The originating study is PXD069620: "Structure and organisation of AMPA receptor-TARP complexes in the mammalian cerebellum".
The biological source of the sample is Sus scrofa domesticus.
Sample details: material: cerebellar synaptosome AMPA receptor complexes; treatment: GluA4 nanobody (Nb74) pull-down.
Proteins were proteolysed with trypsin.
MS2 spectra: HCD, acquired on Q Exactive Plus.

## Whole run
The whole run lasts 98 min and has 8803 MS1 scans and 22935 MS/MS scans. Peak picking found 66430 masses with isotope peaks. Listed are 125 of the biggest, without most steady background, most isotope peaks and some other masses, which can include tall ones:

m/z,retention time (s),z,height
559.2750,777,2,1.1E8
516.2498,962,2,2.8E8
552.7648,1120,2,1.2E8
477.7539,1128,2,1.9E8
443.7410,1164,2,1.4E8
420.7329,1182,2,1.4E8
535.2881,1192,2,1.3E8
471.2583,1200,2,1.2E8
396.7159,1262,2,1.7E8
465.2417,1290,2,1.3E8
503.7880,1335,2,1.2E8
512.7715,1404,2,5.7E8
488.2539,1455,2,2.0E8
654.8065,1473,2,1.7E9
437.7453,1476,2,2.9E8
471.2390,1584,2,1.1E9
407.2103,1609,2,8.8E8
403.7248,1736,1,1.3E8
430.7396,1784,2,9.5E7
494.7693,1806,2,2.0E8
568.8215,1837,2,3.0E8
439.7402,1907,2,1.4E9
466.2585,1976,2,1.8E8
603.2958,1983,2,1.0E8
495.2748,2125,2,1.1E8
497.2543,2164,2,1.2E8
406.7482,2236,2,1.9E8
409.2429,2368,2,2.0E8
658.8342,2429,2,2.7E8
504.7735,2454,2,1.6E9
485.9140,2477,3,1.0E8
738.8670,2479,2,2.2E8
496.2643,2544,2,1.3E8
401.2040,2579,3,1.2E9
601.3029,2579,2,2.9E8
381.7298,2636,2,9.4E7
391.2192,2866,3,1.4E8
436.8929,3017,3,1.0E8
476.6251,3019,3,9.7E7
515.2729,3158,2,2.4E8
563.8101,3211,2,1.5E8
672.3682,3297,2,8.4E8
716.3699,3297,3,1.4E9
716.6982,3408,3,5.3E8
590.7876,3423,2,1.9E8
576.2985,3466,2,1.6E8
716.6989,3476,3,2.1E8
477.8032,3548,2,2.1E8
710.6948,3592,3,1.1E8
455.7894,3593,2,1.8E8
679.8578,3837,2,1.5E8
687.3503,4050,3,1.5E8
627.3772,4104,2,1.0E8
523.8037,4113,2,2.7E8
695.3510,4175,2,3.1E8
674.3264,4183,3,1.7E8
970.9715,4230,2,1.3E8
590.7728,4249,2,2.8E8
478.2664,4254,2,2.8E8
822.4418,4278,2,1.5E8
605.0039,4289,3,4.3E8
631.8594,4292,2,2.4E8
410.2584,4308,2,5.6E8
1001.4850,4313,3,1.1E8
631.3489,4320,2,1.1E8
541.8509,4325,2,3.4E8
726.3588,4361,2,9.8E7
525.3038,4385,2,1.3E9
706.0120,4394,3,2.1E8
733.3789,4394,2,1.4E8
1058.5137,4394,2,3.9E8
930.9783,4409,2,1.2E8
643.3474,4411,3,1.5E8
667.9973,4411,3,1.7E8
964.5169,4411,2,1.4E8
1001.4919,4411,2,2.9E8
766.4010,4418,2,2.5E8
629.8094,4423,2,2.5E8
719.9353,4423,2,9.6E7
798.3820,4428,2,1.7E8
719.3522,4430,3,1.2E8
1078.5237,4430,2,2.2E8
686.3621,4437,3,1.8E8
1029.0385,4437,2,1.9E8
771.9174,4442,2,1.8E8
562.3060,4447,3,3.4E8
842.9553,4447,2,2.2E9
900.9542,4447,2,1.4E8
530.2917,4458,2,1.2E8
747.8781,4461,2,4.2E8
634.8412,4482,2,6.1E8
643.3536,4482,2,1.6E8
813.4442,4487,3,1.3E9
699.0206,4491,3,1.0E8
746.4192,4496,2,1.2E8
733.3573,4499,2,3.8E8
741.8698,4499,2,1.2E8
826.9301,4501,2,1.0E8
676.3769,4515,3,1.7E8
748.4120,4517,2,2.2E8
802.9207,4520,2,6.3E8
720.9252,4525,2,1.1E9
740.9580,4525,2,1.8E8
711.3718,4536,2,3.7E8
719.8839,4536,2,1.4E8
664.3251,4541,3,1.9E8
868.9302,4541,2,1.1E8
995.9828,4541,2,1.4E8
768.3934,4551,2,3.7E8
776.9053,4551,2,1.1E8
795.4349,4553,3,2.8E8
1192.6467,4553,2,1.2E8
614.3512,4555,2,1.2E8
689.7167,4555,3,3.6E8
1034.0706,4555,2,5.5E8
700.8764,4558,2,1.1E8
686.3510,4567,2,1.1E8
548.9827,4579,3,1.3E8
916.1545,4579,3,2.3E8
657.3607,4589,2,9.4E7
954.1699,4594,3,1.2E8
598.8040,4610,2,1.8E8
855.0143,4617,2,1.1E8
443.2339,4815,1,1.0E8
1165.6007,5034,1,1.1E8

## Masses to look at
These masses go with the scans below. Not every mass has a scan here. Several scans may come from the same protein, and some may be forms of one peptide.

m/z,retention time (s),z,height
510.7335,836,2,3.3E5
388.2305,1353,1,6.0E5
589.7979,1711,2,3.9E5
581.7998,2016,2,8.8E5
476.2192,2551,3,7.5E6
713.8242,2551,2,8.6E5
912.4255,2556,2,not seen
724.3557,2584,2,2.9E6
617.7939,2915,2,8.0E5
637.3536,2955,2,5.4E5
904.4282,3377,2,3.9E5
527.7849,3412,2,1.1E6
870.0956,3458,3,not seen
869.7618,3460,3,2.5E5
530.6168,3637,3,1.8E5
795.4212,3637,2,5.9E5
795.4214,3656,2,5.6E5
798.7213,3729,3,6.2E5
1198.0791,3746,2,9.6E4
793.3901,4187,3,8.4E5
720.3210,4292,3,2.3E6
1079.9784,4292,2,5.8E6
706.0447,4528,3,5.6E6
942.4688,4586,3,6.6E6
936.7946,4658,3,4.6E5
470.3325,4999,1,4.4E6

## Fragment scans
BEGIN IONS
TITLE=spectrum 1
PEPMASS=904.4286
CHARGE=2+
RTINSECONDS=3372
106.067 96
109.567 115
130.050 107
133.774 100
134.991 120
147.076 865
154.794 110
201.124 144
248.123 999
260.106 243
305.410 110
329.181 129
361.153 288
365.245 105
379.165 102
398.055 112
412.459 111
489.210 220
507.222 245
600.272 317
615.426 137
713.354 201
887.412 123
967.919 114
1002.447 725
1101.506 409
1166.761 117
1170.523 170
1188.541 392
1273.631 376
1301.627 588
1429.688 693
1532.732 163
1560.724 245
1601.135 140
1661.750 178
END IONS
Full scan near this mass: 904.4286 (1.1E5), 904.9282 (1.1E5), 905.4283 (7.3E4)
Leading candidate: GRSPSDISSDVSIQMTQ
Confidence: confident
Protein: Voltage-dependent calcium channel gamma-7 subunit (CACNG7, A0A8D1XHI4)
Annotation: 248.123 [y2], 147.076 [y1], 1002.447 [b10], 1429.688 [b14], 1301.627 [b13], 1101.506 [b11], 1188.541 [b12], 1273.631 [a13], 600.272 [b6], 361.153 [y3-H2O], 1560.724 [b15], 507.222 [y4], 260.106 [int QM], 489.210 [y4-H2O], 713.354 [b7], 1170.523 [b12-H2O], 1532.732 [a15], 201.124 [int IS], 329.181 [int SIQ], 887.412 [b9], 130.050 [y1-NH3], 379.165 [y3]

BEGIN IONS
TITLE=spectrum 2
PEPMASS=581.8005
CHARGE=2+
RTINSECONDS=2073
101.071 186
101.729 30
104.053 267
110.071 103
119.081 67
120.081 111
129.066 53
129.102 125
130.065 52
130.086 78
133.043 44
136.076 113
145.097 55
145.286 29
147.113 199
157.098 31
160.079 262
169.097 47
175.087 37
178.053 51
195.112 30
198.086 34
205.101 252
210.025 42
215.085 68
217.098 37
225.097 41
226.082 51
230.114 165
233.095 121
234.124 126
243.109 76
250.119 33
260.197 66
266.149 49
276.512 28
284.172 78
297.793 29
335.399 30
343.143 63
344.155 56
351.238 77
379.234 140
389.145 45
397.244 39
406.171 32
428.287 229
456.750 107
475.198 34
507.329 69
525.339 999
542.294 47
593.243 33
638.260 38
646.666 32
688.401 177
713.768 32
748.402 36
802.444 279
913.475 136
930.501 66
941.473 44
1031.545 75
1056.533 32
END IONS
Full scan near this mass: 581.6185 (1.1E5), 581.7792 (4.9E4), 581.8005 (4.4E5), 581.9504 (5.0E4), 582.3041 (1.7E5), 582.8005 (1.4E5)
Leading candidate: MTQNYPPAIK
Confidence: confident
Protein: Voltage-dependent calcium channel gamma-7 subunit (CACNG7, A0A8D1XHI4)
Annotation: 525.339 [y5], 802.444 [y7], 104.053 [immonium M], 205.101 [a2], 428.287 [y4], 147.113 [y1], 101.071 [immonium Q], 688.401 [y6], 230.114 [int TQ], 379.234 [int PPAI], 913.475 [y8-NH3], 129.102 [y1-H2O], 233.095 [b2], 136.076 [immonium Y], 130.086 [y1-NH3], 243.109 [int QN], 1031.545 [y9], 215.085 [b2-H2O], 930.501 [y8], 260.197 [y2], 343.143 [b3-H2O], 344.155 [int TQN], 266.149 [int PPA], 169.097 [int PA], 638.260 [b5], 475.198 [b4], 406.171 [int QNY], 195.112 [int PP]

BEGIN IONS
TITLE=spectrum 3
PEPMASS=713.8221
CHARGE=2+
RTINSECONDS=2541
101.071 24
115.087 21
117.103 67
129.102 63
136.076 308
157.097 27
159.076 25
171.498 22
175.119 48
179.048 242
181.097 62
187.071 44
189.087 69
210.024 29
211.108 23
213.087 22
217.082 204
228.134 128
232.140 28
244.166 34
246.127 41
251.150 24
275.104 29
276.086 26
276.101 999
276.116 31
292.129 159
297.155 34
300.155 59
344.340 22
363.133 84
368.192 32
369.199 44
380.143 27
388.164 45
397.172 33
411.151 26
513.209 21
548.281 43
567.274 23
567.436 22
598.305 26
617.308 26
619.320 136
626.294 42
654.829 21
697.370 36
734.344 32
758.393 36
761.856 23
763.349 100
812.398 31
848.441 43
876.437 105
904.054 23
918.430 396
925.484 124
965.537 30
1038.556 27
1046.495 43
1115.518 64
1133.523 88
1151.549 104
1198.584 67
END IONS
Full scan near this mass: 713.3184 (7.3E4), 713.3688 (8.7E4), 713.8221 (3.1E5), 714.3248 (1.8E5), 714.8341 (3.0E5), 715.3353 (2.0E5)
Leading candidate: YPDHLHISTSPC(+57.02)
Confidence: confident
Protein: Voltage-dependent calcium channel gamma-7 subunit (CACNG7, A0A8D1XHI4)
Annotation: 276.101 [y2], 136.076 [immonium Y], 179.048 [y1], 876.437 [b7], 1151.549 [b10], 763.349 [b6], 363.133 [y3], 189.087 [int ST], 1046.495 [b9-H2O], 848.441 [a7], 626.294 [b5], 276.116 [int STS], 251.150 [int HL], 567.274 [b10-H2O^2], 213.087 [int PD], 513.209 [b4]

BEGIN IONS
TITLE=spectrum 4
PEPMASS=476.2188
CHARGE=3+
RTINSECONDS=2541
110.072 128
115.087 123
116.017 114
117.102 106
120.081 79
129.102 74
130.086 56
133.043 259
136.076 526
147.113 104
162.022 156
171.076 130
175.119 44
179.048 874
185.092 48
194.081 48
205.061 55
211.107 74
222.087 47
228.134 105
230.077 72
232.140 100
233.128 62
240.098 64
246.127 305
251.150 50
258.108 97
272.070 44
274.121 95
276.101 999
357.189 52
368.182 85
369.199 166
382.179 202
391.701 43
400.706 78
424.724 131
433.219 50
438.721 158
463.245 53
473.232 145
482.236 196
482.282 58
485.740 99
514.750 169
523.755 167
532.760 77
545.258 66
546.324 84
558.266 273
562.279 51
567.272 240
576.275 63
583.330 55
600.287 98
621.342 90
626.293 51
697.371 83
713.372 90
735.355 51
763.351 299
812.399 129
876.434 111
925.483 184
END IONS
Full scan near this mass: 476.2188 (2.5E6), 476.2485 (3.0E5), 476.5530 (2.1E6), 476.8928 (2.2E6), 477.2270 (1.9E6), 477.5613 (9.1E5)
The same neutral mass as scan 3, in a different charge state and at about the same time. Recurring here: that scan's b5, b6, b7, y1 and y2.
Leading candidate: YPDHLHISTSPC(+57.02)
Confidence: confident
Protein: Voltage-dependent calcium channel gamma-7 subunit (CACNG7, A0A8D1XHI4)
Annotation: 276.101 [y2], 179.048 [y1], 136.076 [immonium Y], 763.351 [b6], 133.043 [immonium C(cam)], 567.272 [b10-H2O^2], 382.179 [b6^2], 482.236 [b8^2], 523.755 [b9-H2O^2], 438.721 [b7^2], 473.232 [b8-H2O^2], 110.072 [immonium H], 876.434 [b7], 600.287 [int PDHLH], 713.372 [int PDHLHI], 532.760 [b9^2], 576.275 [b10^2], 233.128 [a2], 626.293 [b5], 735.355 [a6], 251.150 [int HL], 185.092 [int SP]

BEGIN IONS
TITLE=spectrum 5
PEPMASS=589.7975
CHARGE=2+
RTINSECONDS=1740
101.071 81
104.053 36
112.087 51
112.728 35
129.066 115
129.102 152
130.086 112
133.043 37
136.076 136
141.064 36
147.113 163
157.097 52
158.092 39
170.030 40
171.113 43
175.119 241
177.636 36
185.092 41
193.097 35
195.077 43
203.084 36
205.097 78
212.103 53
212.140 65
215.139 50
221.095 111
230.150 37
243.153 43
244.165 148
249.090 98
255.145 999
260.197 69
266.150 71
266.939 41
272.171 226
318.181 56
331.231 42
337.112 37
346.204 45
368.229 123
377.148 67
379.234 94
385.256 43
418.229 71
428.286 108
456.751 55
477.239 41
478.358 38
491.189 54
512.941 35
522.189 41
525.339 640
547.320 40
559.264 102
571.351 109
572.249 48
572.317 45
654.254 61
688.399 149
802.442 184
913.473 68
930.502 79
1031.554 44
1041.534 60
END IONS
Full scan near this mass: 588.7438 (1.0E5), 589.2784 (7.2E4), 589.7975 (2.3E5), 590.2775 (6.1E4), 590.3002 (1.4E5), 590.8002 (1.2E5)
Compared with scan 2, the neutral mass is about 15.99 Da heavier. Recurring here: that scan's y1, y2, y4, y5, y6, y7, y8 and y9. Moved by the same mass: that scan's b2 to 249.090, b4 to 491.189, b5 to 654.254.
Leading candidate: M(+15.99)TQNYPPAIK
Confidence: confident
Protein: Voltage-dependent calcium channel gamma-7 subunit (CACNG7, A0A8D1XHI4)
Annotation: 525.339 [y5], 802.442 [y7], 147.113 [y1], 129.102 [y1-H2O], 688.399 [y6], 136.076 [immonium Y], 130.086 [y1-NH3], 221.095 [a2], 428.286 [y4], 249.090 [b2], 379.234 [int PPAI], 101.071 [immonium Q], 930.502 [y8], 266.150 [int PPA], 260.197 [y2], 913.473 [y8-NH3], 377.148 [b3], 654.254 [b5], 491.189 [b4], 1031.554 [y9], 331.231 [y3], 185.092 [b2-CH4SO], 104.053 [immonium M]

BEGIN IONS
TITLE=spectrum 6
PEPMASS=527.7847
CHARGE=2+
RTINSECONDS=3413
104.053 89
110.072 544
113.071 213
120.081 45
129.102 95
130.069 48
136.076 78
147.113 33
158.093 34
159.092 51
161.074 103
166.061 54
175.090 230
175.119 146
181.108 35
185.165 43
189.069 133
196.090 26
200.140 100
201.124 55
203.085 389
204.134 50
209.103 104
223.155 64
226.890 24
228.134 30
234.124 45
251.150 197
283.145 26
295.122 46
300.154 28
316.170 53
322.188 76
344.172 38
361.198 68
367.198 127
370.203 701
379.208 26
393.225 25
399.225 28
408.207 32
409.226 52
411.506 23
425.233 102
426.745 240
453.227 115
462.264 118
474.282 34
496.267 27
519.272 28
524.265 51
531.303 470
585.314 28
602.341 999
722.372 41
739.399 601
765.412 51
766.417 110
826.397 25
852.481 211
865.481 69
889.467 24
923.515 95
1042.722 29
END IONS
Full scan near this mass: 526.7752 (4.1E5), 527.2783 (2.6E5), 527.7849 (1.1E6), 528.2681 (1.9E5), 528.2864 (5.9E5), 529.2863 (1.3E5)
Leading candidate: MALHAGLWR
Confidence: confident
Protein: Voltage-dependent calcium channel gamma-7 subunit (CACNG7, A0A8D1XHI4)
Annotation: 602.341 [y5], 370.203 [y6^2], 739.399 [y6], 110.072 [immonium H], 531.303 [y4], 203.085 [b2], 426.745 [y7^2], 175.090 [a2], 852.481 [y7], 251.150 [int LH], 175.119 [y1], 462.264 [y8^2], 453.227 [b4], 209.103 [int HA], 425.233 [a4], 923.515 [y8], 104.053 [immonium M], 322.188 [int ALH], 361.198 [y2], 223.155 [int LH-CO], 316.170 [b3], 159.092 [immonium W], 524.265 [b5], 722.372 [y6-NH3], 344.172 [y2-NH3], 181.108 [int HA-CO], 158.093 [y1-NH3], 474.282 [y3], 519.272 [parent-NH3^2], 585.314 [y5-NH3], 496.267 [a5], 379.208 [int LHAG], 393.225 [int ALHA]

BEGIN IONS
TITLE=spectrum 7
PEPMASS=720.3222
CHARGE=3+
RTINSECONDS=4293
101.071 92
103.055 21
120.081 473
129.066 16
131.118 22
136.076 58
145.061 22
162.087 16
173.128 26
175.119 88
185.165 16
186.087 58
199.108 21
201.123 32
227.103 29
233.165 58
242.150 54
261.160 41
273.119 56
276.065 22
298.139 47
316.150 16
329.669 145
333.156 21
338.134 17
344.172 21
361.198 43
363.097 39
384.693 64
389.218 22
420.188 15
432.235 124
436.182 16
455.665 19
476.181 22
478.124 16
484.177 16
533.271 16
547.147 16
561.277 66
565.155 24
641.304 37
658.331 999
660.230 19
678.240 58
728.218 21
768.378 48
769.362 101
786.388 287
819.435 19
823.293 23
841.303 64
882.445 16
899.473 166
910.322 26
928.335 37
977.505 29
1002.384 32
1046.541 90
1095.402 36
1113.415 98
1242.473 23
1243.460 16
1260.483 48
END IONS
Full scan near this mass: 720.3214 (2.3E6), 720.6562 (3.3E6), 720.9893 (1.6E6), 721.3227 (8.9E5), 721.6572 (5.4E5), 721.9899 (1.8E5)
Leading candidate: LSDC(+57.02)SDYSGQFLQPEAWR
Confidence: confident
Protein: Voltage-dependent calcium channel gamma-7 subunit (CACNG7, A0A8D1XHI4)
Annotation: 658.331 [y5], 120.081 [immonium F], 786.388 [y6], 899.473 [y7], 329.669 [y5^2], 432.235 [y3], 769.362 [y6-NH3], 1113.415 [b10], 101.071 [immonium Q], 1046.541 [y8], 175.119 [y1], 561.277 [y4], 384.693 [y6-H2O^2], 841.303 [b7], 136.076 [immonium Y], 233.165 [int FL-CO], 678.240 [b6], 186.087 [int GQ], 273.119 [int SGQ], 242.150 [int LQ], 1260.483 [b11], 768.378 [y6-H2O], 298.139 [b3-H2O], 361.198 [y2], 261.160 [int FL], 363.097 [int SDC(+57.02)], 928.335 [b8], 641.304 [y5-NH3], 1095.402 [b10-H2O], 201.123 [b2], 227.103 [int PE], 910.322 [b8-H2O], 173.128 [a2], 823.293 [b7-H2O], 1242.473 [b11-H2O], 476.181 [b4], 389.218 [int QFL], 145.061 [int SG], 276.065 [int DC(+57.02)], 333.156 [int GQF], 344.172 [y2-NH3], 199.108 [int PE-CO], 660.230 [b6-H2O], 1243.460 [b11-NH3], 478.124 [int DC(+57.02)SD], 882.445 [y7-NH3], 436.182 [int YSGQ], 316.150 [b3], 420.188 [int SGQF]

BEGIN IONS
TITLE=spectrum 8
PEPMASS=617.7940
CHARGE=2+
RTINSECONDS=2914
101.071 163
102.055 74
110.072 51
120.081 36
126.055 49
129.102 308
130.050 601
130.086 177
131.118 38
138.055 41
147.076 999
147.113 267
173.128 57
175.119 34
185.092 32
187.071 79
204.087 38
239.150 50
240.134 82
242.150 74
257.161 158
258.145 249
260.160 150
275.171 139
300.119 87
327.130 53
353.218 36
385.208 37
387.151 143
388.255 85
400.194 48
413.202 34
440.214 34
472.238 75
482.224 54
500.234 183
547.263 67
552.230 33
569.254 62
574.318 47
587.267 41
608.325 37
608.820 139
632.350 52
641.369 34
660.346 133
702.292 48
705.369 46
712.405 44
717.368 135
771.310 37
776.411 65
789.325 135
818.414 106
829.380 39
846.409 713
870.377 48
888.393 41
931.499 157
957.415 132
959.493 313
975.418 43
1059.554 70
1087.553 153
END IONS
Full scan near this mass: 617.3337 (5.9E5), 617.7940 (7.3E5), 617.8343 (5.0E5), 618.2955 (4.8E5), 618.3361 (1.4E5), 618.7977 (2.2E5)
Leading candidate: SPSDISSDVSIQ
Confidence: confident
Protein: Voltage-dependent calcium channel gamma-7 subunit (CACNG7, A0A8D1XHI4)
Annotation: 147.076 [y1], 130.050 [y1-NH3], 500.234 [b5], 101.071 [immonium Q], 260.160 [y2], 387.151 [b4], 789.325 [b8], 957.415 [b10-H2O], 300.119 [int PSD], 472.238 [a5], 242.150 [y2-H2O], 569.254 [b6-H2O], 482.224 [b5-H2O], 870.377 [b9-H2O], 975.418 [b10], 587.267 [b6], 888.393 [b9], 771.310 [b8-H2O], 413.202 [int PSDI], 185.092 [b2]

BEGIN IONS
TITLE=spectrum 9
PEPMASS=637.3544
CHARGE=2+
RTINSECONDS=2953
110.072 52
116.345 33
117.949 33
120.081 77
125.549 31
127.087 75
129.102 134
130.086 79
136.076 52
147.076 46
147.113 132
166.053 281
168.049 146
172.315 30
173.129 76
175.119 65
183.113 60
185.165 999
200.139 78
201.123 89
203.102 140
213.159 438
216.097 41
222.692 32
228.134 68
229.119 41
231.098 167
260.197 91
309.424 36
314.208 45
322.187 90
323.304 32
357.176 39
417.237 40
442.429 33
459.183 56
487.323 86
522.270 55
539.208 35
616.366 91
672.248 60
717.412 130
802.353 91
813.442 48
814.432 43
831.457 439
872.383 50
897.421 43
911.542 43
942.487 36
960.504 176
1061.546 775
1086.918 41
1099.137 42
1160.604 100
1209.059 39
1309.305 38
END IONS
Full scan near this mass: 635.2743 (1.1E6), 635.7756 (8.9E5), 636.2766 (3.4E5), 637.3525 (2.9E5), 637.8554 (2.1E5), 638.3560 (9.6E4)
Leading candidate: LVTENTENILK
Confidence: confident
Protein: Voltage-dependent calcium channel gamma-7 subunit (CACNG7, A0A8D1XHI4)
Annotation: 185.165 [a2], 1061.546 [y9], 831.457 [y7], 213.159 [b2], 960.504 [y8], 231.098 [int TE], 203.102 [int TE-CO], 129.102 [y1-H2O], 147.113 [y1], 717.412 [y6], 1160.604 [y10], 260.197 [y2], 616.366 [y5], 201.123 [int VT], 487.323 [y4], 130.086 [y1-NH3], 200.139 [int NI-CO], 173.129 [int VT-CO], 228.134 [int NI], 183.113 [int VT-H2O], 459.183 [int NTEN], 522.270 [y9-H2O^2], 813.442 [y7-H2O], 314.208 [b3], 814.432 [y7-NH3], 216.097 [int NT], 357.176 [int ENI], 942.487 [y8-H2O]

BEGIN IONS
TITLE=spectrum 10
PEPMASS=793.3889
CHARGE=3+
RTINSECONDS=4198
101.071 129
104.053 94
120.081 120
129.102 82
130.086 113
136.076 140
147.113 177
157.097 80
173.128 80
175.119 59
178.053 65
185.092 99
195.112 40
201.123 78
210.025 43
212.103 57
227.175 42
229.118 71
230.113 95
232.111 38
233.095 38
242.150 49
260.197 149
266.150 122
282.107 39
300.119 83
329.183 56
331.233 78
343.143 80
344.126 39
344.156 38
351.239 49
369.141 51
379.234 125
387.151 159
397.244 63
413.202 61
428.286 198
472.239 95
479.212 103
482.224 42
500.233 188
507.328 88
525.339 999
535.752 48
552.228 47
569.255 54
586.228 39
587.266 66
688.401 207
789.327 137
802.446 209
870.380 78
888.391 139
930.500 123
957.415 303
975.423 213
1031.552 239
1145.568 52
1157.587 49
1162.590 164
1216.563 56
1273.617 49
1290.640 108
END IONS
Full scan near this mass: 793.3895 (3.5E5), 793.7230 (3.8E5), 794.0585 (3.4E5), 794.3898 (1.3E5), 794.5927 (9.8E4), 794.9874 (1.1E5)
Relative to scan 8, this peptide measures about 1143.57 Da heavier. Shared peaks include that scan's b2, b4, b5, b6, b8, b9 and b10. Moved by the same mass: scan 8's y1 to 1290.640 (y11 here).
Leading candidate: SPSDISSDVSIQMTQNYPPAIK
Confidence: confident
Protein: Voltage-dependent calcium channel gamma-7 subunit (CACNG7, A0A8D1XHI4)
Annotation: 525.339 [y5], 957.415 [b10-H2O], 1031.552 [y9], 975.423 [b10], 802.446 [y7], 688.401 [y6], 428.286 [y4], 500.233 [b5], 147.113 [y1], 1162.590 [y10], 387.151 [b4], 260.197 [y2], 136.076 [immonium Y], 888.391 [b9], 789.327 [b8], 101.071 [immonium Q], 379.234 [int PPAI], 930.500 [y8], 266.150 [int PPA], 130.086 [y1-NH3], 1290.640 [y11], 185.092 [b2], 472.239 [a5], 230.113 [int TQ], 104.053 [immonium M], 300.119 [int PSD], 129.102 [y1-H2O], 157.097 [a2], 173.128 [int IS-CO], 201.123 [int IS], 870.380 [b9-H2O], 331.233 [y3], 229.118 [int DI], 587.266 [b6], 413.202 [int PSDI], 212.103 [int TQ-H2O], 1216.563 [b12], 329.183 [int SIQ], 569.255 [b6-H2O], 1145.568 [y10-NH3], 369.141 [b4-H2O], 242.150 [int IQ], 1273.617 [y11-NH3], 482.224 [b5-H2O], 195.112 [int PP], 282.107 [int PSD-H2O], 233.095 [int MT], 344.156 [int TQN]

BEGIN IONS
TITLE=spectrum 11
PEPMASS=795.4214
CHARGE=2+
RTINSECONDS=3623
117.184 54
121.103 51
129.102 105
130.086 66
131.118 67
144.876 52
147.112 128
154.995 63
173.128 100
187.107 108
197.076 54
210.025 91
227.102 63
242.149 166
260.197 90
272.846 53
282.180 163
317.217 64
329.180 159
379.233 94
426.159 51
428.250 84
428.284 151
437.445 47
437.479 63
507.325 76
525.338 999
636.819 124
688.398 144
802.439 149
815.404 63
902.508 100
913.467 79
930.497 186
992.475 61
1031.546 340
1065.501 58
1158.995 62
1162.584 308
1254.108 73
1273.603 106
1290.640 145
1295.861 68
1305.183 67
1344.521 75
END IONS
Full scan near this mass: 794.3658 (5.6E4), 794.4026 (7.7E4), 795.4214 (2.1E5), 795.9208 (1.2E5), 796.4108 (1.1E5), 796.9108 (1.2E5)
Against scan 2, the neutral mass is about 427.24 Da heavier. Recurring here: that scan's y1, y2, y4, y5, y6, y7, y8 and y9. Moved by the same mass: that scan's b5 to 1065.501 (b9 here).
Leading candidate: VSIQMTQNYPPAIK
Confidence: confident
Protein: Voltage-dependent calcium channel gamma-7 subunit (CACNG7, A0A8D1XHI4)
Annotation: 525.338 [y5], 1031.546 [y9], 1162.584 [y10], 930.497 [y8], 242.149 [int IQ], 282.180 [b3-H2O], 329.180 [int SIQ], 428.284 [y4], 802.439 [y7], 1290.640 [y11], 688.398 [y6], 147.112 [y1], 636.819 [y11-H2O^2], 187.107 [b2], 1273.603 [y11-NH3], 129.102 [y1-H2O], 379.233 [int PPAI], 260.197 [y2], 428.250 [b4], 913.467 [y8-NH3], 130.086 [y1-NH3], 1065.501 [b9]

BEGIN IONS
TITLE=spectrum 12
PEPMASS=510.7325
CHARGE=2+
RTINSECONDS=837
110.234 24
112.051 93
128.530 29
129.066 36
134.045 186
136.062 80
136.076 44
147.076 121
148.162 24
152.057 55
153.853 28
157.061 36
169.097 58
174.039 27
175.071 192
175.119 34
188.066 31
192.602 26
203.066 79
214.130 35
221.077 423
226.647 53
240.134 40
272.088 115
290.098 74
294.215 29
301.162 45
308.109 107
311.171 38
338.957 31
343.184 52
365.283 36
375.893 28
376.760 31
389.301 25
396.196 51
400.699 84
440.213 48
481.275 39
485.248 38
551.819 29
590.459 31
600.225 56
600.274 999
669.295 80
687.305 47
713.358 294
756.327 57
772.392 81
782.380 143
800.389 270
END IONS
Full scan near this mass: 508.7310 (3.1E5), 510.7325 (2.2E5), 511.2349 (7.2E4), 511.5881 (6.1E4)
Leading candidate: GRSPSDISSD
Confidence: confident
Protein: Voltage-dependent calcium channel gamma-7 subunit (CACNG7, A0A8D1XHI4)
Annotation: 600.274 [b6], 221.077 [y2], 713.358 [b7], 800.389 [b8], 175.071 [int SS], 134.045 [y1], 782.380 [b8-H2O], 147.076 [int SS-CO], 308.109 [y3], 400.699 [b8^2], 772.392 [a8], 203.066 [y2-H2O], 290.098 [y3-H2O], 301.162 [b3], 485.248 [b5], 157.061 [int SS-H2O], 214.130 [b2]

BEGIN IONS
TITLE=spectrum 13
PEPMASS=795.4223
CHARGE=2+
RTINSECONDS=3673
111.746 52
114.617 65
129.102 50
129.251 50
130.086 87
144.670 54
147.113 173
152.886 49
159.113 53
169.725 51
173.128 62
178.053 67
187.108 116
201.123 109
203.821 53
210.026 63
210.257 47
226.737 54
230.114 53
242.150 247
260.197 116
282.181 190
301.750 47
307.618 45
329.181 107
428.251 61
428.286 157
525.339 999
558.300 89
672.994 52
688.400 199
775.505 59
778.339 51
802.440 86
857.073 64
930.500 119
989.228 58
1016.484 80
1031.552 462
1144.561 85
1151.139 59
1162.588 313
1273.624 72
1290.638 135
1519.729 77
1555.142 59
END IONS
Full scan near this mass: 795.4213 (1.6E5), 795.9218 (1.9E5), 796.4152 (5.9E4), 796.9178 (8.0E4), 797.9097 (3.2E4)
Same precursor as scan 11. Shared peaks include that scan's y4, y5, y6, y7, y8, y9, y10 and y11.
Leading candidate: VSIQMTQNYPPAIK
Confidence: confident
Protein: Voltage-dependent calcium channel gamma-7 subunit (CACNG7, A0A8D1XHI4)
Annotation: 525.339 [y5], 1031.552 [y9], 1162.588 [y10], 242.150 [int IQ], 688.400 [y6], 282.181 [b3-H2O], 147.113 [y1], 428.286 [y4], 1290.638 [y11], 930.500 [y8], 187.108 [b2], 260.197 [y2], 201.123 [int SI], 329.181 [int SIQ], 130.086 [y1-NH3], 802.440 [y7], 1273.624 [y11-NH3], 173.128 [int SI-CO], 428.251 [b4], 230.114 [int TQ], 159.113 [a2], 129.102 [y1-H2O]

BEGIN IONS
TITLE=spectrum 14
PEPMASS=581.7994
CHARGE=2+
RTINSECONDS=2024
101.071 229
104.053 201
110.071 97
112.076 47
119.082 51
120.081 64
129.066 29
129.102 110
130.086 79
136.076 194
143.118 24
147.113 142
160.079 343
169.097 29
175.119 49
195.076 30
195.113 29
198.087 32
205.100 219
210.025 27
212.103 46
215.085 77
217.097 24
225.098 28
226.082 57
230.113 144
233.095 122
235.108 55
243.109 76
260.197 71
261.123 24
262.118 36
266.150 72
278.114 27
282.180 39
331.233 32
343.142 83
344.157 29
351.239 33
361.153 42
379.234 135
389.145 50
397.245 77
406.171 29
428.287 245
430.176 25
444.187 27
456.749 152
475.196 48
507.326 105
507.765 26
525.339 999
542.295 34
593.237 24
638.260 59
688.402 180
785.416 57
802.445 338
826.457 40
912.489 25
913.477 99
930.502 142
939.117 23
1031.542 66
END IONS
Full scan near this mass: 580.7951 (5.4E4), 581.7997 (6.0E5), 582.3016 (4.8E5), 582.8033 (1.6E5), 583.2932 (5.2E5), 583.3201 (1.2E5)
Same precursor as scan 2. The peaks in common include scan 2's y1, y2, y4, y5, y6, y7, y8 and y9.
Leading candidate: MTQNYPPAIK
Confidence: confident
Protein: Voltage-dependent calcium channel gamma-7 subunit (CACNG7, A0A8D1XHI4)
Annotation: 525.339 [y5], 802.445 [y7], 428.287 [y4], 101.071 [immonium Q], 205.100 [a2], 104.053 [immonium M], 136.076 [immonium Y], 688.402 [y6], 230.113 [int TQ], 930.502 [y8], 147.113 [y1], 379.234 [int PPAI], 233.095 [b2], 129.102 [y1-H2O], 913.477 [y8-NH3], 343.142 [b3-H2O], 130.086 [y1-NH3], 215.085 [b2-H2O], 243.109 [int QN], 266.150 [int PPA], 260.197 [y2], 1031.542 [y9], 638.260 [b5], 785.416 [y7-NH3], 475.196 [b4], 212.103 [int TQ-H2O], 361.153 [b3], 282.180 [int PAI], 331.233 [y3], 406.171 [int QNY], 169.097 [int PA], 344.157 [int TQN], 195.113 [int PP], 278.114 [int NY], 507.765 [y9-NH3^2], 261.123 [int YP]

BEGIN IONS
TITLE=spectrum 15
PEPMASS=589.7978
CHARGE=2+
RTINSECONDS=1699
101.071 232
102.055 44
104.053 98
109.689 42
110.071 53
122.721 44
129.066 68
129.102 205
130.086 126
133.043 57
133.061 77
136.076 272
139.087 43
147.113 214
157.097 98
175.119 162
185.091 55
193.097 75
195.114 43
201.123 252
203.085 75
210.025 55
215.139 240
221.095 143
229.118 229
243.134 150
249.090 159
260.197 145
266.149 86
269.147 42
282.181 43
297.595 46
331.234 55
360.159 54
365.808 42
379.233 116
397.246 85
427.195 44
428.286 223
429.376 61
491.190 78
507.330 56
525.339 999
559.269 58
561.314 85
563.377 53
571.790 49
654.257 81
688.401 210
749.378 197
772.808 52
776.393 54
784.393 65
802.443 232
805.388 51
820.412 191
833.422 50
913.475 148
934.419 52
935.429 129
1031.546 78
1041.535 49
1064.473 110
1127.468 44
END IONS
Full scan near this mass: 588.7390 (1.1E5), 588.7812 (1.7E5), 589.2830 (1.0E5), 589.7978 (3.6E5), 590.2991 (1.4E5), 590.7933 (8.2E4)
The same precursor as scan 5. Recurring here: scan 5's y1, y2, y3, y4, y5, y6, y7 and y9.
Leading candidate: M(+15.99)TQNYPPAIK
Confidence: confident
Protein: Voltage-dependent calcium channel gamma-7 subunit (CACNG7, A0A8D1XHI4)
Annotation: 525.339 [y5], 136.076 [immonium Y], 802.443 [y7], 101.071 [immonium Q], 428.286 [y4], 147.113 [y1], 688.401 [y6], 129.102 [y1-H2O], 249.090 [b2], 913.475 [y8-NH3], 260.197 [y2], 221.095 [a2], 130.086 [y1-NH3], 379.233 [int PPAI], 104.053 [immonium M], 266.149 [int PPA], 654.257 [b5], 491.190 [b4], 1031.546 [y9], 185.091 [b2-CH4SO], 331.234 [y3], 427.195 [b4-CH4SO], 195.114 [int PP], 282.181 [int PAI]

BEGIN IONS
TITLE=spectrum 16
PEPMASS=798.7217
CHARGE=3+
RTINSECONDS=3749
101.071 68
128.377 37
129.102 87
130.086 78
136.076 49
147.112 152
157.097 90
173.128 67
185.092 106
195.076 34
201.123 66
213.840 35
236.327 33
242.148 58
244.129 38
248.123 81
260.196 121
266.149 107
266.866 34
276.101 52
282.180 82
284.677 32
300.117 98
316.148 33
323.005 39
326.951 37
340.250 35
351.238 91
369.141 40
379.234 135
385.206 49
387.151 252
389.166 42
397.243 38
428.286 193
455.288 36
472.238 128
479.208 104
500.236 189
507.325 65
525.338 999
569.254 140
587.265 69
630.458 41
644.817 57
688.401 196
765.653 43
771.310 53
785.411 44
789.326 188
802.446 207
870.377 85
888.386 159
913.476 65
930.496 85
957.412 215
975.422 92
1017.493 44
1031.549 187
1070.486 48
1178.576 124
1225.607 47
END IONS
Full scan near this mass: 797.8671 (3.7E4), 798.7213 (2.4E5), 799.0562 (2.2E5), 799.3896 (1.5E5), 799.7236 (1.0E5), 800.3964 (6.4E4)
Against scan 10, this peptide measures about 16.00 Da heavier. Recurring here: that scan's y1, y2, y4, y5, y6, y7, y8 and y9. Shifted by that mass: scan 10's y10 to 1178.576.
Leading candidate: SPSDISSDVSIQM(+15.99)TQNYPPAIK
Confidence: confident
Protein: Voltage-dependent calcium channel gamma-7 subunit (CACNG7, A0A8D1XHI4)
Annotation: 525.338 [y5], 387.151 [b4], 957.412 [b10-H2O], 802.446 [y7], 688.401 [y6], 428.286 [y4], 500.236 [b5], 789.326 [b8], 1031.549 [y9], 888.386 [b9], 147.112 [y1], 569.254 [b6-H2O], 379.234 [int PPAI], 472.238 [a5], 1178.576 [y10], 260.196 [y2], 266.149 [int PPA], 185.092 [b2], 300.117 [int PSD], 975.422 [b10], 157.097 [a2], 129.102 [y1-H2O], 930.496 [y8], 870.377 [b9-H2O], 282.180 [int PAI], 130.086 [y1-NH3], 587.265 [b6], 101.071 [immonium Q], 173.128 [int IS-CO], 201.123 [int IS], 913.476 [y8-NH3], 242.148 [int IQ], 644.817 [y11-H2O^2], 771.310 [b8-H2O], 276.101 [int QM(+15.99)], 136.076 [immonium Y], 785.411 [y7-NH3], 389.166 [int SSDV], 369.141 [b4-H2O], 244.129 [a3], 316.148 [int SDI]

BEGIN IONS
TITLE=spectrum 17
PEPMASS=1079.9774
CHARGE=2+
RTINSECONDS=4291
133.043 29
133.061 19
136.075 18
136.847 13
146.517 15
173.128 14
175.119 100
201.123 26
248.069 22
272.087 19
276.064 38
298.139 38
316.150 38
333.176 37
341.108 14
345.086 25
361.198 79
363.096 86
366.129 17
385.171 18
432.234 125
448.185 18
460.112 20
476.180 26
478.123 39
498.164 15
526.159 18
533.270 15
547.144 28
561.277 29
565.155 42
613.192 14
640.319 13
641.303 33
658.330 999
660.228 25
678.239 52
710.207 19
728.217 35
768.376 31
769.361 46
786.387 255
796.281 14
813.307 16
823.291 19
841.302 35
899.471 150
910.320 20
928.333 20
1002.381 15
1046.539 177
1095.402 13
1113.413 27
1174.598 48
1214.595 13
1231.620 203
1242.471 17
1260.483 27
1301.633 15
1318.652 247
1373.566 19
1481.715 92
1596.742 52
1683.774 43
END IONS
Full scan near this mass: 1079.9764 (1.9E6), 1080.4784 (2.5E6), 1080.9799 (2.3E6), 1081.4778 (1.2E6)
Same neutral mass as scan 7, at another charge and at about the same time. Recurring here: scan 7's y1, y2, y3, y4, y5, y6, y7 and y8.
Leading candidate: LSDC(+57.02)SDYSGQFLQPEAWR
Confidence: confident
Protein: Voltage-dependent calcium channel gamma-7 subunit (CACNG7, A0A8D1XHI4)
Annotation: 658.330 [y5], 786.387 [y6], 1318.652 [y11], 1231.620 [y10], 1046.539 [y8], 899.471 [y7], 432.234 [y3], 175.119 [y1], 1481.715 [y12], 363.096 [int SDC(+57.02)], 361.198 [y2], 678.239 [b6], 1596.742 [y13], 1174.598 [y9], 769.361 [y6-NH3], 1683.774 [y14], 478.123 [int DC(+57.02)SD], 298.139 [b3-H2O], 316.150 [b3], 276.064 [int DC(+57.02)], 841.302 [b7], 641.303 [y5-NH3], 768.376 [y6-H2O], 561.277 [y4], 133.043 [immonium C(cam)], 1260.483 [b11], 1113.413 [b10], 476.180 [b4], 201.123 [b2], 660.228 [b6-H2O], 345.086 [int SDC(+57.02)-H2O], 248.069 [int C(+57.02)S], 928.333 [b8], 910.320 [b8-H2O], 1373.566 [b12], 823.291 [b7-H2O], 448.185 [a4], 136.075 [immonium Y], 526.159 [int C(+57.02)SDY], 1242.471 [b11-H2O], 366.129 [int SDY], 813.307 [a7], 1301.633 [y11-NH3], 173.128 [a2], 640.319 [y5-H2O], 1214.595 [y10-NH3], 1095.402 [b10-H2O]

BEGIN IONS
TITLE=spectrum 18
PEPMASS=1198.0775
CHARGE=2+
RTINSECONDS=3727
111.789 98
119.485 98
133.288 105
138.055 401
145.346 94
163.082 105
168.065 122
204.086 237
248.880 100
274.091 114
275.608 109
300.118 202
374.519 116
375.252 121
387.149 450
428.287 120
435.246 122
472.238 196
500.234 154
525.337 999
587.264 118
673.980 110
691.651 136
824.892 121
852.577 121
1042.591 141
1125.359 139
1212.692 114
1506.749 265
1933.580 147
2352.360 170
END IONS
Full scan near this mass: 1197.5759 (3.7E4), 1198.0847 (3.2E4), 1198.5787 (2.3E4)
Leading candidate: SPSDISSDVSIQM(+15.99)TQNYPPAIK isolated at M+1
Confidence: probable
Protein: Voltage-dependent calcium channel gamma-7 subunit (CACNG7, A0A8D1XHI4)
Annotation: 525.337 [y5], 387.149 [b4], 1506.749 [y13], 300.118 [int PSD], 472.238 [a5], 500.234 [b5], 428.287 [y4], 587.264 [b6]

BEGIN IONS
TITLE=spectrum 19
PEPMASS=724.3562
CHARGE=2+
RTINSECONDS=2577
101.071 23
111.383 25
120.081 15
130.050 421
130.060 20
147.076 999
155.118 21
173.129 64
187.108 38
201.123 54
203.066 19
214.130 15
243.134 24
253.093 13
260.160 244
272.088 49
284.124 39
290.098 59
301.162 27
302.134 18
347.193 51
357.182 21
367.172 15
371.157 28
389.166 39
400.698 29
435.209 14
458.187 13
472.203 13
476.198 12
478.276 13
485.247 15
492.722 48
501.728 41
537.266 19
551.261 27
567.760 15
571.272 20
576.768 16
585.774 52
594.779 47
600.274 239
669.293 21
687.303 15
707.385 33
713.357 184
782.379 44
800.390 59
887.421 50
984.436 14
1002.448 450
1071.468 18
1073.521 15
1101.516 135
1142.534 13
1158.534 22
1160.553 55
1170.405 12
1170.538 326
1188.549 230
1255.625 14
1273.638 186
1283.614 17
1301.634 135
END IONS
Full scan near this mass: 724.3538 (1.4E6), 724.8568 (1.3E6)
Against scan 8, this peptide measures about 213.12 Da heavier. The peaks in common include scan 8's y1 and y2. Shifted by that mass: that scan's b4 to 600.274 (b6 here), b5 to 713.357 (b7 here), b6 to 800.390 (b8 here), b8 to 1002.448 (b10 here), b9 to 1101.516 (b11 here).
Leading candidate: GRSPSDISSDVSIQ
Confidence: confident
Protein: Voltage-dependent calcium channel gamma-7 subunit (CACNG7, A0A8D1XHI4)
Annotation: 147.076 [y1], 1002.448 [b10], 130.050 [y1-NH3], 1170.538 [b12-H2O], 260.160 [y2], 600.274 [b6], 1188.549 [b12], 1273.638 [a13], 713.357 [b7], 1301.634 [b13], 1101.516 [b11], 173.129 [int IS-CO], 290.098 [int SSD], 800.390 [b8], 1160.553 [a12], 201.123 [int IS], 585.774 [b12-H2O^2], 347.193 [y3], 887.421 [b9], 272.088 [int SSD-H2O], 492.722 [b10-H2O^2], 594.779 [b12^2], 782.379 [b8-H2O], 501.728 [b10^2], 389.166 [int SSDV], 284.124 [int SDV-H2O], 187.108 [int VS], 400.698 [b8^2], 301.162 [b3], 551.261 [b11^2], 243.134 [y2-NH3], 101.071 [immonium Q], 357.182 [b7^2], 203.066 [int SD], 302.134 [int SDV], 1283.614 [b13-H2O], 1073.521 [a11], 214.130 [b2], 485.247 [b5], 984.436 [b10-H2O], 435.209 [b9-H2O^2]

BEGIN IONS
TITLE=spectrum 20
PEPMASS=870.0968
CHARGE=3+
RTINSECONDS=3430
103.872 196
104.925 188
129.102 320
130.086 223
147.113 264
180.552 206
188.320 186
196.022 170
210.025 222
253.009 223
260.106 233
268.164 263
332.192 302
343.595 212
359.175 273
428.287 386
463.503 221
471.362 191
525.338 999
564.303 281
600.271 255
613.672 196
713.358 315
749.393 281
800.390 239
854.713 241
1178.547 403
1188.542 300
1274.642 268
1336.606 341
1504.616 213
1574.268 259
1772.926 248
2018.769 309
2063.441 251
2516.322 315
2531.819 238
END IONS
Leading candidate: GRSPSDISSDVSIQM(+15.99)TQNYPPAIK isolated at M+1
Confidence: probable
Protein: Voltage-dependent calcium channel gamma-7 subunit (CACNG7, A0A8D1XHI4)
Annotation: 525.338 [y5], 428.287 [y4], 129.102 [y1-H2O], 713.358 [b7], 1188.542 [b12], 147.113 [y1], 600.271 [b6], 800.390 [b8], 130.086 [y1-NH3]

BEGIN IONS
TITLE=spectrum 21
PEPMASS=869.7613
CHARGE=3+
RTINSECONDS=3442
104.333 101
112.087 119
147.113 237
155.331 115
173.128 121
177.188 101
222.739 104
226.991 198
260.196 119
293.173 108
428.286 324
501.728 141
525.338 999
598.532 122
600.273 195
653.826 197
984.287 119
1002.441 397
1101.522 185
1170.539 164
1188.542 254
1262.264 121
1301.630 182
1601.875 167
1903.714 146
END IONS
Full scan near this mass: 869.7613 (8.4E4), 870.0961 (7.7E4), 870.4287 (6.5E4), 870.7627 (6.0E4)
Compared with scan 16, this peptide measures about 213.12 Da heavier. Shared peaks include that scan's y1, y2, y4 and y5. Shifted by that mass: scan 16's b4 to 600.273 (b6 here), b8 to 1002.441 (b10 here), b9 to 1101.522 (b11 here), b10 to 1188.542 (b12 here).
Leading candidate: GRSPSDISSDVSIQM(+15.99)TQNYPPAIK
Confidence: probable
Protein: Voltage-dependent calcium channel gamma-7 subunit (CACNG7, A0A8D1XHI4)
Annotation: 525.338 [y5], 1002.441 [b10], 428.286 [y4], 1188.542 [b12], 147.113 [y1], 653.826 [y11^2], 600.273 [b6], 1101.522 [b11], 1301.630 [b13], 1170.539 [b12-H2O], 501.728 [b10^2], 260.196 [y2], 112.087 [immonium R-NH3]

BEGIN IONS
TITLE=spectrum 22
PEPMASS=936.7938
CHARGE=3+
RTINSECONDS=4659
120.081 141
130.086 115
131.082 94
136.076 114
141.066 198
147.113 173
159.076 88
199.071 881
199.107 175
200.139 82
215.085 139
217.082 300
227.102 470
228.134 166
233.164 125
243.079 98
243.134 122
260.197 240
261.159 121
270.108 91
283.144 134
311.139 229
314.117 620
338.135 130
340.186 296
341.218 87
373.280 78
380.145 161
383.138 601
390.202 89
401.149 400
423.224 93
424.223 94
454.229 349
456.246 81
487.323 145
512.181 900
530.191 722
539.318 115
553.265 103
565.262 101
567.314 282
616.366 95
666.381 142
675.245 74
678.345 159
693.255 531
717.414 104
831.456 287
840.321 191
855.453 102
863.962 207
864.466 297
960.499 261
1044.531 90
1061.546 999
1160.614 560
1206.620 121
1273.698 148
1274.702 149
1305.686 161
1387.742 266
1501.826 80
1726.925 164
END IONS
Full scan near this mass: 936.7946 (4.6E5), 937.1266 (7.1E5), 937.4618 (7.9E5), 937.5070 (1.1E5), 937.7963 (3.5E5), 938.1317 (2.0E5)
Against scan 9, the neutral mass is about 1534.67 Da heavier. Shared peaks include scan 9's y2, y4, y5, y6, y7, y8, y9 and y10.
Leading candidate: C(+39.99)VASEYFLEPEINLVTENTENILK
Confidence: likely
Protein: Voltage-dependent calcium channel gamma-7 subunit (CACNG7, A0A8D1XHI4), if the peptide is right
Annotation: 1061.546 [y9], 512.181 [b5-H2O], 199.071 [int SE-H2O], 530.191 [b5], 314.117 [b3], 383.138 [b4-H2O], 1160.614 [y10], 693.255 [b6], 227.102 [int EP], 401.149 [b4], 454.229 [int PEIN], 217.082 [int SE], 864.466 [y15^2+i], 340.186 [int LEP], 831.456 [y7], 567.314 [int PEINL], 1387.742 [y12], 960.499 [y8], 260.197 [y2], 311.139 [int YF], 863.962 [y15^2], 141.066 [int AS-H2O], 840.321 [b7], 199.107 [int EP-CO], 147.113 [y1], 228.134 [int IN], 1726.925 [y15], 380.145 [int SEY], 1274.702 [y11+i], 1273.698 [y11], 487.323 [y4], 666.381 [int PEINLV], 120.081 [immonium F], 215.085 [a2], 283.144 [int YF-CO], 233.164 [int FL-CO], 243.134 [int LE], 261.159 [int FL], 130.086 [y1-NH3], 136.076 [immonium Y], 717.414 [y6], 553.265 [int EYFL], 855.453 [y15-NH3^2], 243.079 [b2], 616.366 [y5], 424.223 [int YFL], 131.082 [int AS-CO], 390.202 [int FLE], 159.076 [int AS], 341.218 [int INL], 200.139 [int IN-CO], 373.280 [y3], 675.245 [b6-H2O]

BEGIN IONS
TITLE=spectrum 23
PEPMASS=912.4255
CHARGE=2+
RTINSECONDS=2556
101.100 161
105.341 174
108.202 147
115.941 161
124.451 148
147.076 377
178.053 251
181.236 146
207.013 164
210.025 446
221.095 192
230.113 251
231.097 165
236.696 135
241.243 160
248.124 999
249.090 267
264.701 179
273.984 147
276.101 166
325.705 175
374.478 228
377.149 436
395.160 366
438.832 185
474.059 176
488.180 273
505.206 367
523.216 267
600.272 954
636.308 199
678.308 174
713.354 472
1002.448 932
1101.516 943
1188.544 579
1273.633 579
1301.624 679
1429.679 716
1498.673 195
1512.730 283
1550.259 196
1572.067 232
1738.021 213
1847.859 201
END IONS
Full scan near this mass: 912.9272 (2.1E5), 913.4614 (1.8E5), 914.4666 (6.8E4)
Compared with scan 1, this peptide measures about 15.99 Da heavier. Recurring here: that scan's b7, b10, b11, b12, b13, b14, y1 and y2. Shifted by that mass: scan 1's y3 to 395.160, y4 to 523.216.
Leading candidate: GRSPSDISSDVSIQM(+15.99)TQ
Confidence: confident
Protein: Voltage-dependent calcium channel gamma-7 subunit (CACNG7, A0A8D1XHI4)
Annotation: 248.124 [y2], 600.272 [b6], 1101.516 [b11], 1002.448 [b10], 1429.679 [b14], 1301.624 [b13], 1188.544 [b12], 1273.633 [a13], 713.354 [b7], 377.149 [y3-H2O], 147.076 [y1], 505.206 [y4-H2O], 395.160 [y3], 1512.730 [b15-CH4SO], 249.090 [int M(+15.99)T], 523.216 [y4], 230.113 [y2-H2O], 636.308 [y5], 221.095 [int M(+15.99)T-CO], 276.101 [int QM(+15.99)], 231.097 [y2-NH3]

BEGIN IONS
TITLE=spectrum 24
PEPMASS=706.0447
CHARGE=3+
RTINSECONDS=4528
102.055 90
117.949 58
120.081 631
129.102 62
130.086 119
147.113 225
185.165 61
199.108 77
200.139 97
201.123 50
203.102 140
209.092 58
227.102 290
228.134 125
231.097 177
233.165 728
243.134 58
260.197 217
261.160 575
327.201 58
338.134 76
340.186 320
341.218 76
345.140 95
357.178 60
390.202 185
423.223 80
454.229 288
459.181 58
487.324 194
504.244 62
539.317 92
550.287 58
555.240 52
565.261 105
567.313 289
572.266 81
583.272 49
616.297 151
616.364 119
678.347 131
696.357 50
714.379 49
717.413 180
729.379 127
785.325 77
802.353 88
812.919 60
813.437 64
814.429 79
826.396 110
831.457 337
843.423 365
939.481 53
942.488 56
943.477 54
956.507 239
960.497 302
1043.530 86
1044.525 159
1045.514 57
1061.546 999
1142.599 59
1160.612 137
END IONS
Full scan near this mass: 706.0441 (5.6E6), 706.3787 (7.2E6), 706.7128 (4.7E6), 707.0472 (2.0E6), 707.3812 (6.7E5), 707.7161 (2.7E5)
Against scan 9, this peptide measures about 842.42 Da heavier. The peaks in common include that scan's y2, y4, y5, y6, y7, y8, y9 and y10.
Leading candidate: FLEPEINLVTENTENILK
Confidence: confident
Protein: Voltage-dependent calcium channel gamma-7 subunit (CACNG7, A0A8D1XHI4)
Annotation: 1061.546 [y9], 233.165 [a2], 120.081 [immonium F], 261.160 [b2], 843.423 [b7], 831.457 [y7], 340.186 [int LEP], 960.497 [y8], 227.102 [int EP], 567.313 [int PEINL], 454.229 [int PEIN], 956.507 [b8], 147.113 [y1], 260.197 [y2], 487.324 [y4], 390.202 [b3], 717.413 [y6], 231.097 [int TE], 1044.525 [y9-NH3], 616.297 [b5], 203.102 [int TE-CO], 1160.612 [y10], 729.379 [b6], 228.134 [int IN], 130.086 [y1-NH3], 616.364 [y5], 826.396 [b7-NH3], 200.139 [int IN-CO], 345.140 [int TEN], 102.055 [immonium E], 1043.530 [y9-H2O], 814.429 [y7-NH3], 199.108 [int EP-CO], 341.218 [int INL], 129.102 [y1-H2O], 357.178 [int EIN], 1142.599 [y10-H2O], 327.201 [int NLV], 209.092 [int EP-H2O], 243.134 [int LE], 459.181 [int NTEN], 942.488 [y8-H2O], 943.477 [y8-NH3], 939.481 [b8-NH3], 201.123 [int VT]

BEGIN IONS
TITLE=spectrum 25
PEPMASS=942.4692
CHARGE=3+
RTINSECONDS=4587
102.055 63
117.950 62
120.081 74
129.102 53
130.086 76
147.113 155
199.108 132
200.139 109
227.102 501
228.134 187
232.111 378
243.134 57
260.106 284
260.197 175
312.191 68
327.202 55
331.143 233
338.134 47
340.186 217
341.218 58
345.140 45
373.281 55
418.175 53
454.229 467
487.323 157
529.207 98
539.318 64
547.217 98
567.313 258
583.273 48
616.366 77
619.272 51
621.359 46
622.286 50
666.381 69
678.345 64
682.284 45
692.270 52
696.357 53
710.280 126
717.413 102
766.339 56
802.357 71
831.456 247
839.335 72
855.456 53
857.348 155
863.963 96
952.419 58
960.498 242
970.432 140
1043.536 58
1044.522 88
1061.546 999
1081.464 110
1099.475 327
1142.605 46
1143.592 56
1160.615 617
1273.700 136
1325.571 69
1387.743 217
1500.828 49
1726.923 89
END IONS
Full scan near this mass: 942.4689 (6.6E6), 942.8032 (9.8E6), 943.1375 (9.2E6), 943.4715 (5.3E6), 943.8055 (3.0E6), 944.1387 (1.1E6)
Relative to scan 24, the neutral mass is about 709.27 Da heavier. The peaks in common include scan 24's y2, y4, y5, y6, y7, y8, y9 and y10. Moved by the same mass: that scan's b2 to 970.432 (b8 here), b3 to 1099.475 (b9 here), b5 to 1325.571 (b11 here).
Leading candidate: C(+57.02)VASEYFLEPEINLVTENTENILK
Confidence: confident
Protein: Voltage-dependent calcium channel gamma-7 subunit (CACNG7, A0A8D1XHI4)
Annotation: 1061.546 [y9], 1160.615 [y10], 227.102 [int EP], 454.229 [int PEIN], 232.111 [a2], 1099.475 [b9], 260.106 [b2], 567.313 [int PEINL], 831.456 [y7], 960.498 [y8], 331.143 [b3], 1387.743 [y12], 340.186 [int LEP], 228.134 [int IN], 260.197 [y2], 487.323 [y4], 857.348 [b7], 147.113 [y1], 970.432 [b8], 1273.700 [y11], 199.108 [int EP-CO], 710.280 [b6], 1081.464 [b9-H2O], 200.139 [int IN-CO], 717.413 [y6], 547.217 [b5], 529.207 [b5-H2O], 863.963 [y15^2], 1726.923 [y15], 1044.522 [y9-NH3], 616.366 [y5], 130.086 [y1-NH3], 120.081 [immonium F], 839.335 [b7-H2O], 666.381 [int PEINLV], 1325.571 [b11], 102.055 [immonium E], 341.218 [int INL], 952.419 [b8-H2O], 1043.536 [y9-H2O], 243.134 [int LE], 1143.592 [y10-NH3], 373.281 [y3], 327.202 [int NLV], 855.456 [y15-NH3^2], 418.175 [b4], 129.102 [y1-H2O], 692.270 [b6-H2O], 1500.828 [y13], 1142.605 [y10-H2O], 682.284 [a6], 345.140 [int TEN]

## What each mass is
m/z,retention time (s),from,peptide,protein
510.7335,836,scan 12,GRSPSDISSD,CACNG7
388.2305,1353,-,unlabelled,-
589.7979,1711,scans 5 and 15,M(+15.99)TQNYPPAIK,CACNG7
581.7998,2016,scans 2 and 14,MTQNYPPAIK,CACNG7
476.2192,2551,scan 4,YPDHLHISTSPC(+57.02),CACNG7
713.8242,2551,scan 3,YPDHLHISTSPC(+57.02),CACNG7
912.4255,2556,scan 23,GRSPSDISSDVSIQM(+15.99)TQ,CACNG7
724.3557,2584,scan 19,GRSPSDISSDVSIQ,CACNG7
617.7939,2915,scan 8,SPSDISSDVSIQ,CACNG7
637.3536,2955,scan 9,LVTENTENILK,CACNG7
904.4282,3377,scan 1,GRSPSDISSDVSIQMTQ,CACNG7
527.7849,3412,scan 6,MALHAGLWR,CACNG7
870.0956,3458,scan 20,GRSPSDISSDVSIQM(+15.99)TQNYPPAIK isolated at M+1,CACNG7
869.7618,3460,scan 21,GRSPSDISSDVSIQM(+15.99)TQNYPPAIK,CACNG7
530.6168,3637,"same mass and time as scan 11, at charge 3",VSIQMTQNYPPAIK,CACNG7
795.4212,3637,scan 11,VSIQMTQNYPPAIK,CACNG7
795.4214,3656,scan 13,VSIQMTQNYPPAIK,CACNG7
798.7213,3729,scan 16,SPSDISSDVSIQM(+15.99)TQNYPPAIK,CACNG7
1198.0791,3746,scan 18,SPSDISSDVSIQM(+15.99)TQNYPPAIK isolated at M+1,CACNG7
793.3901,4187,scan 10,SPSDISSDVSIQMTQNYPPAIK,CACNG7
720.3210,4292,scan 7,LSDC(+57.02)SDYSGQFLQPEAWR,CACNG7
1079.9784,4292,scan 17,LSDC(+57.02)SDYSGQFLQPEAWR,CACNG7
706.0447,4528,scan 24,FLEPEINLVTENTENILK,CACNG7
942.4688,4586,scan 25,C(+57.02)VASEYFLEPEINLVTENTENILK,CACNG7
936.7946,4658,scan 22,C(+39.99)VASEYFLEPEINLVTENTENILK (uncertain),"CACNG7, if the peptide is right"
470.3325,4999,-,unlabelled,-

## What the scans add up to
- Scans 1, 2, 3, 4, 5, 6, 7, 8, 9, 10, 11, 12, 13, 14, 15, 16, 17, 18, 19, 20, 21, 23, 24 and 25: 14 peptides of Voltage-dependent calcium channel gamma-7 subunit (CACNG7, A0A8D1XHI4). These scans cover residues 110-118, 130-153, 279-296 and 298-333 of its 333 residues. Scan 22 may belong here too.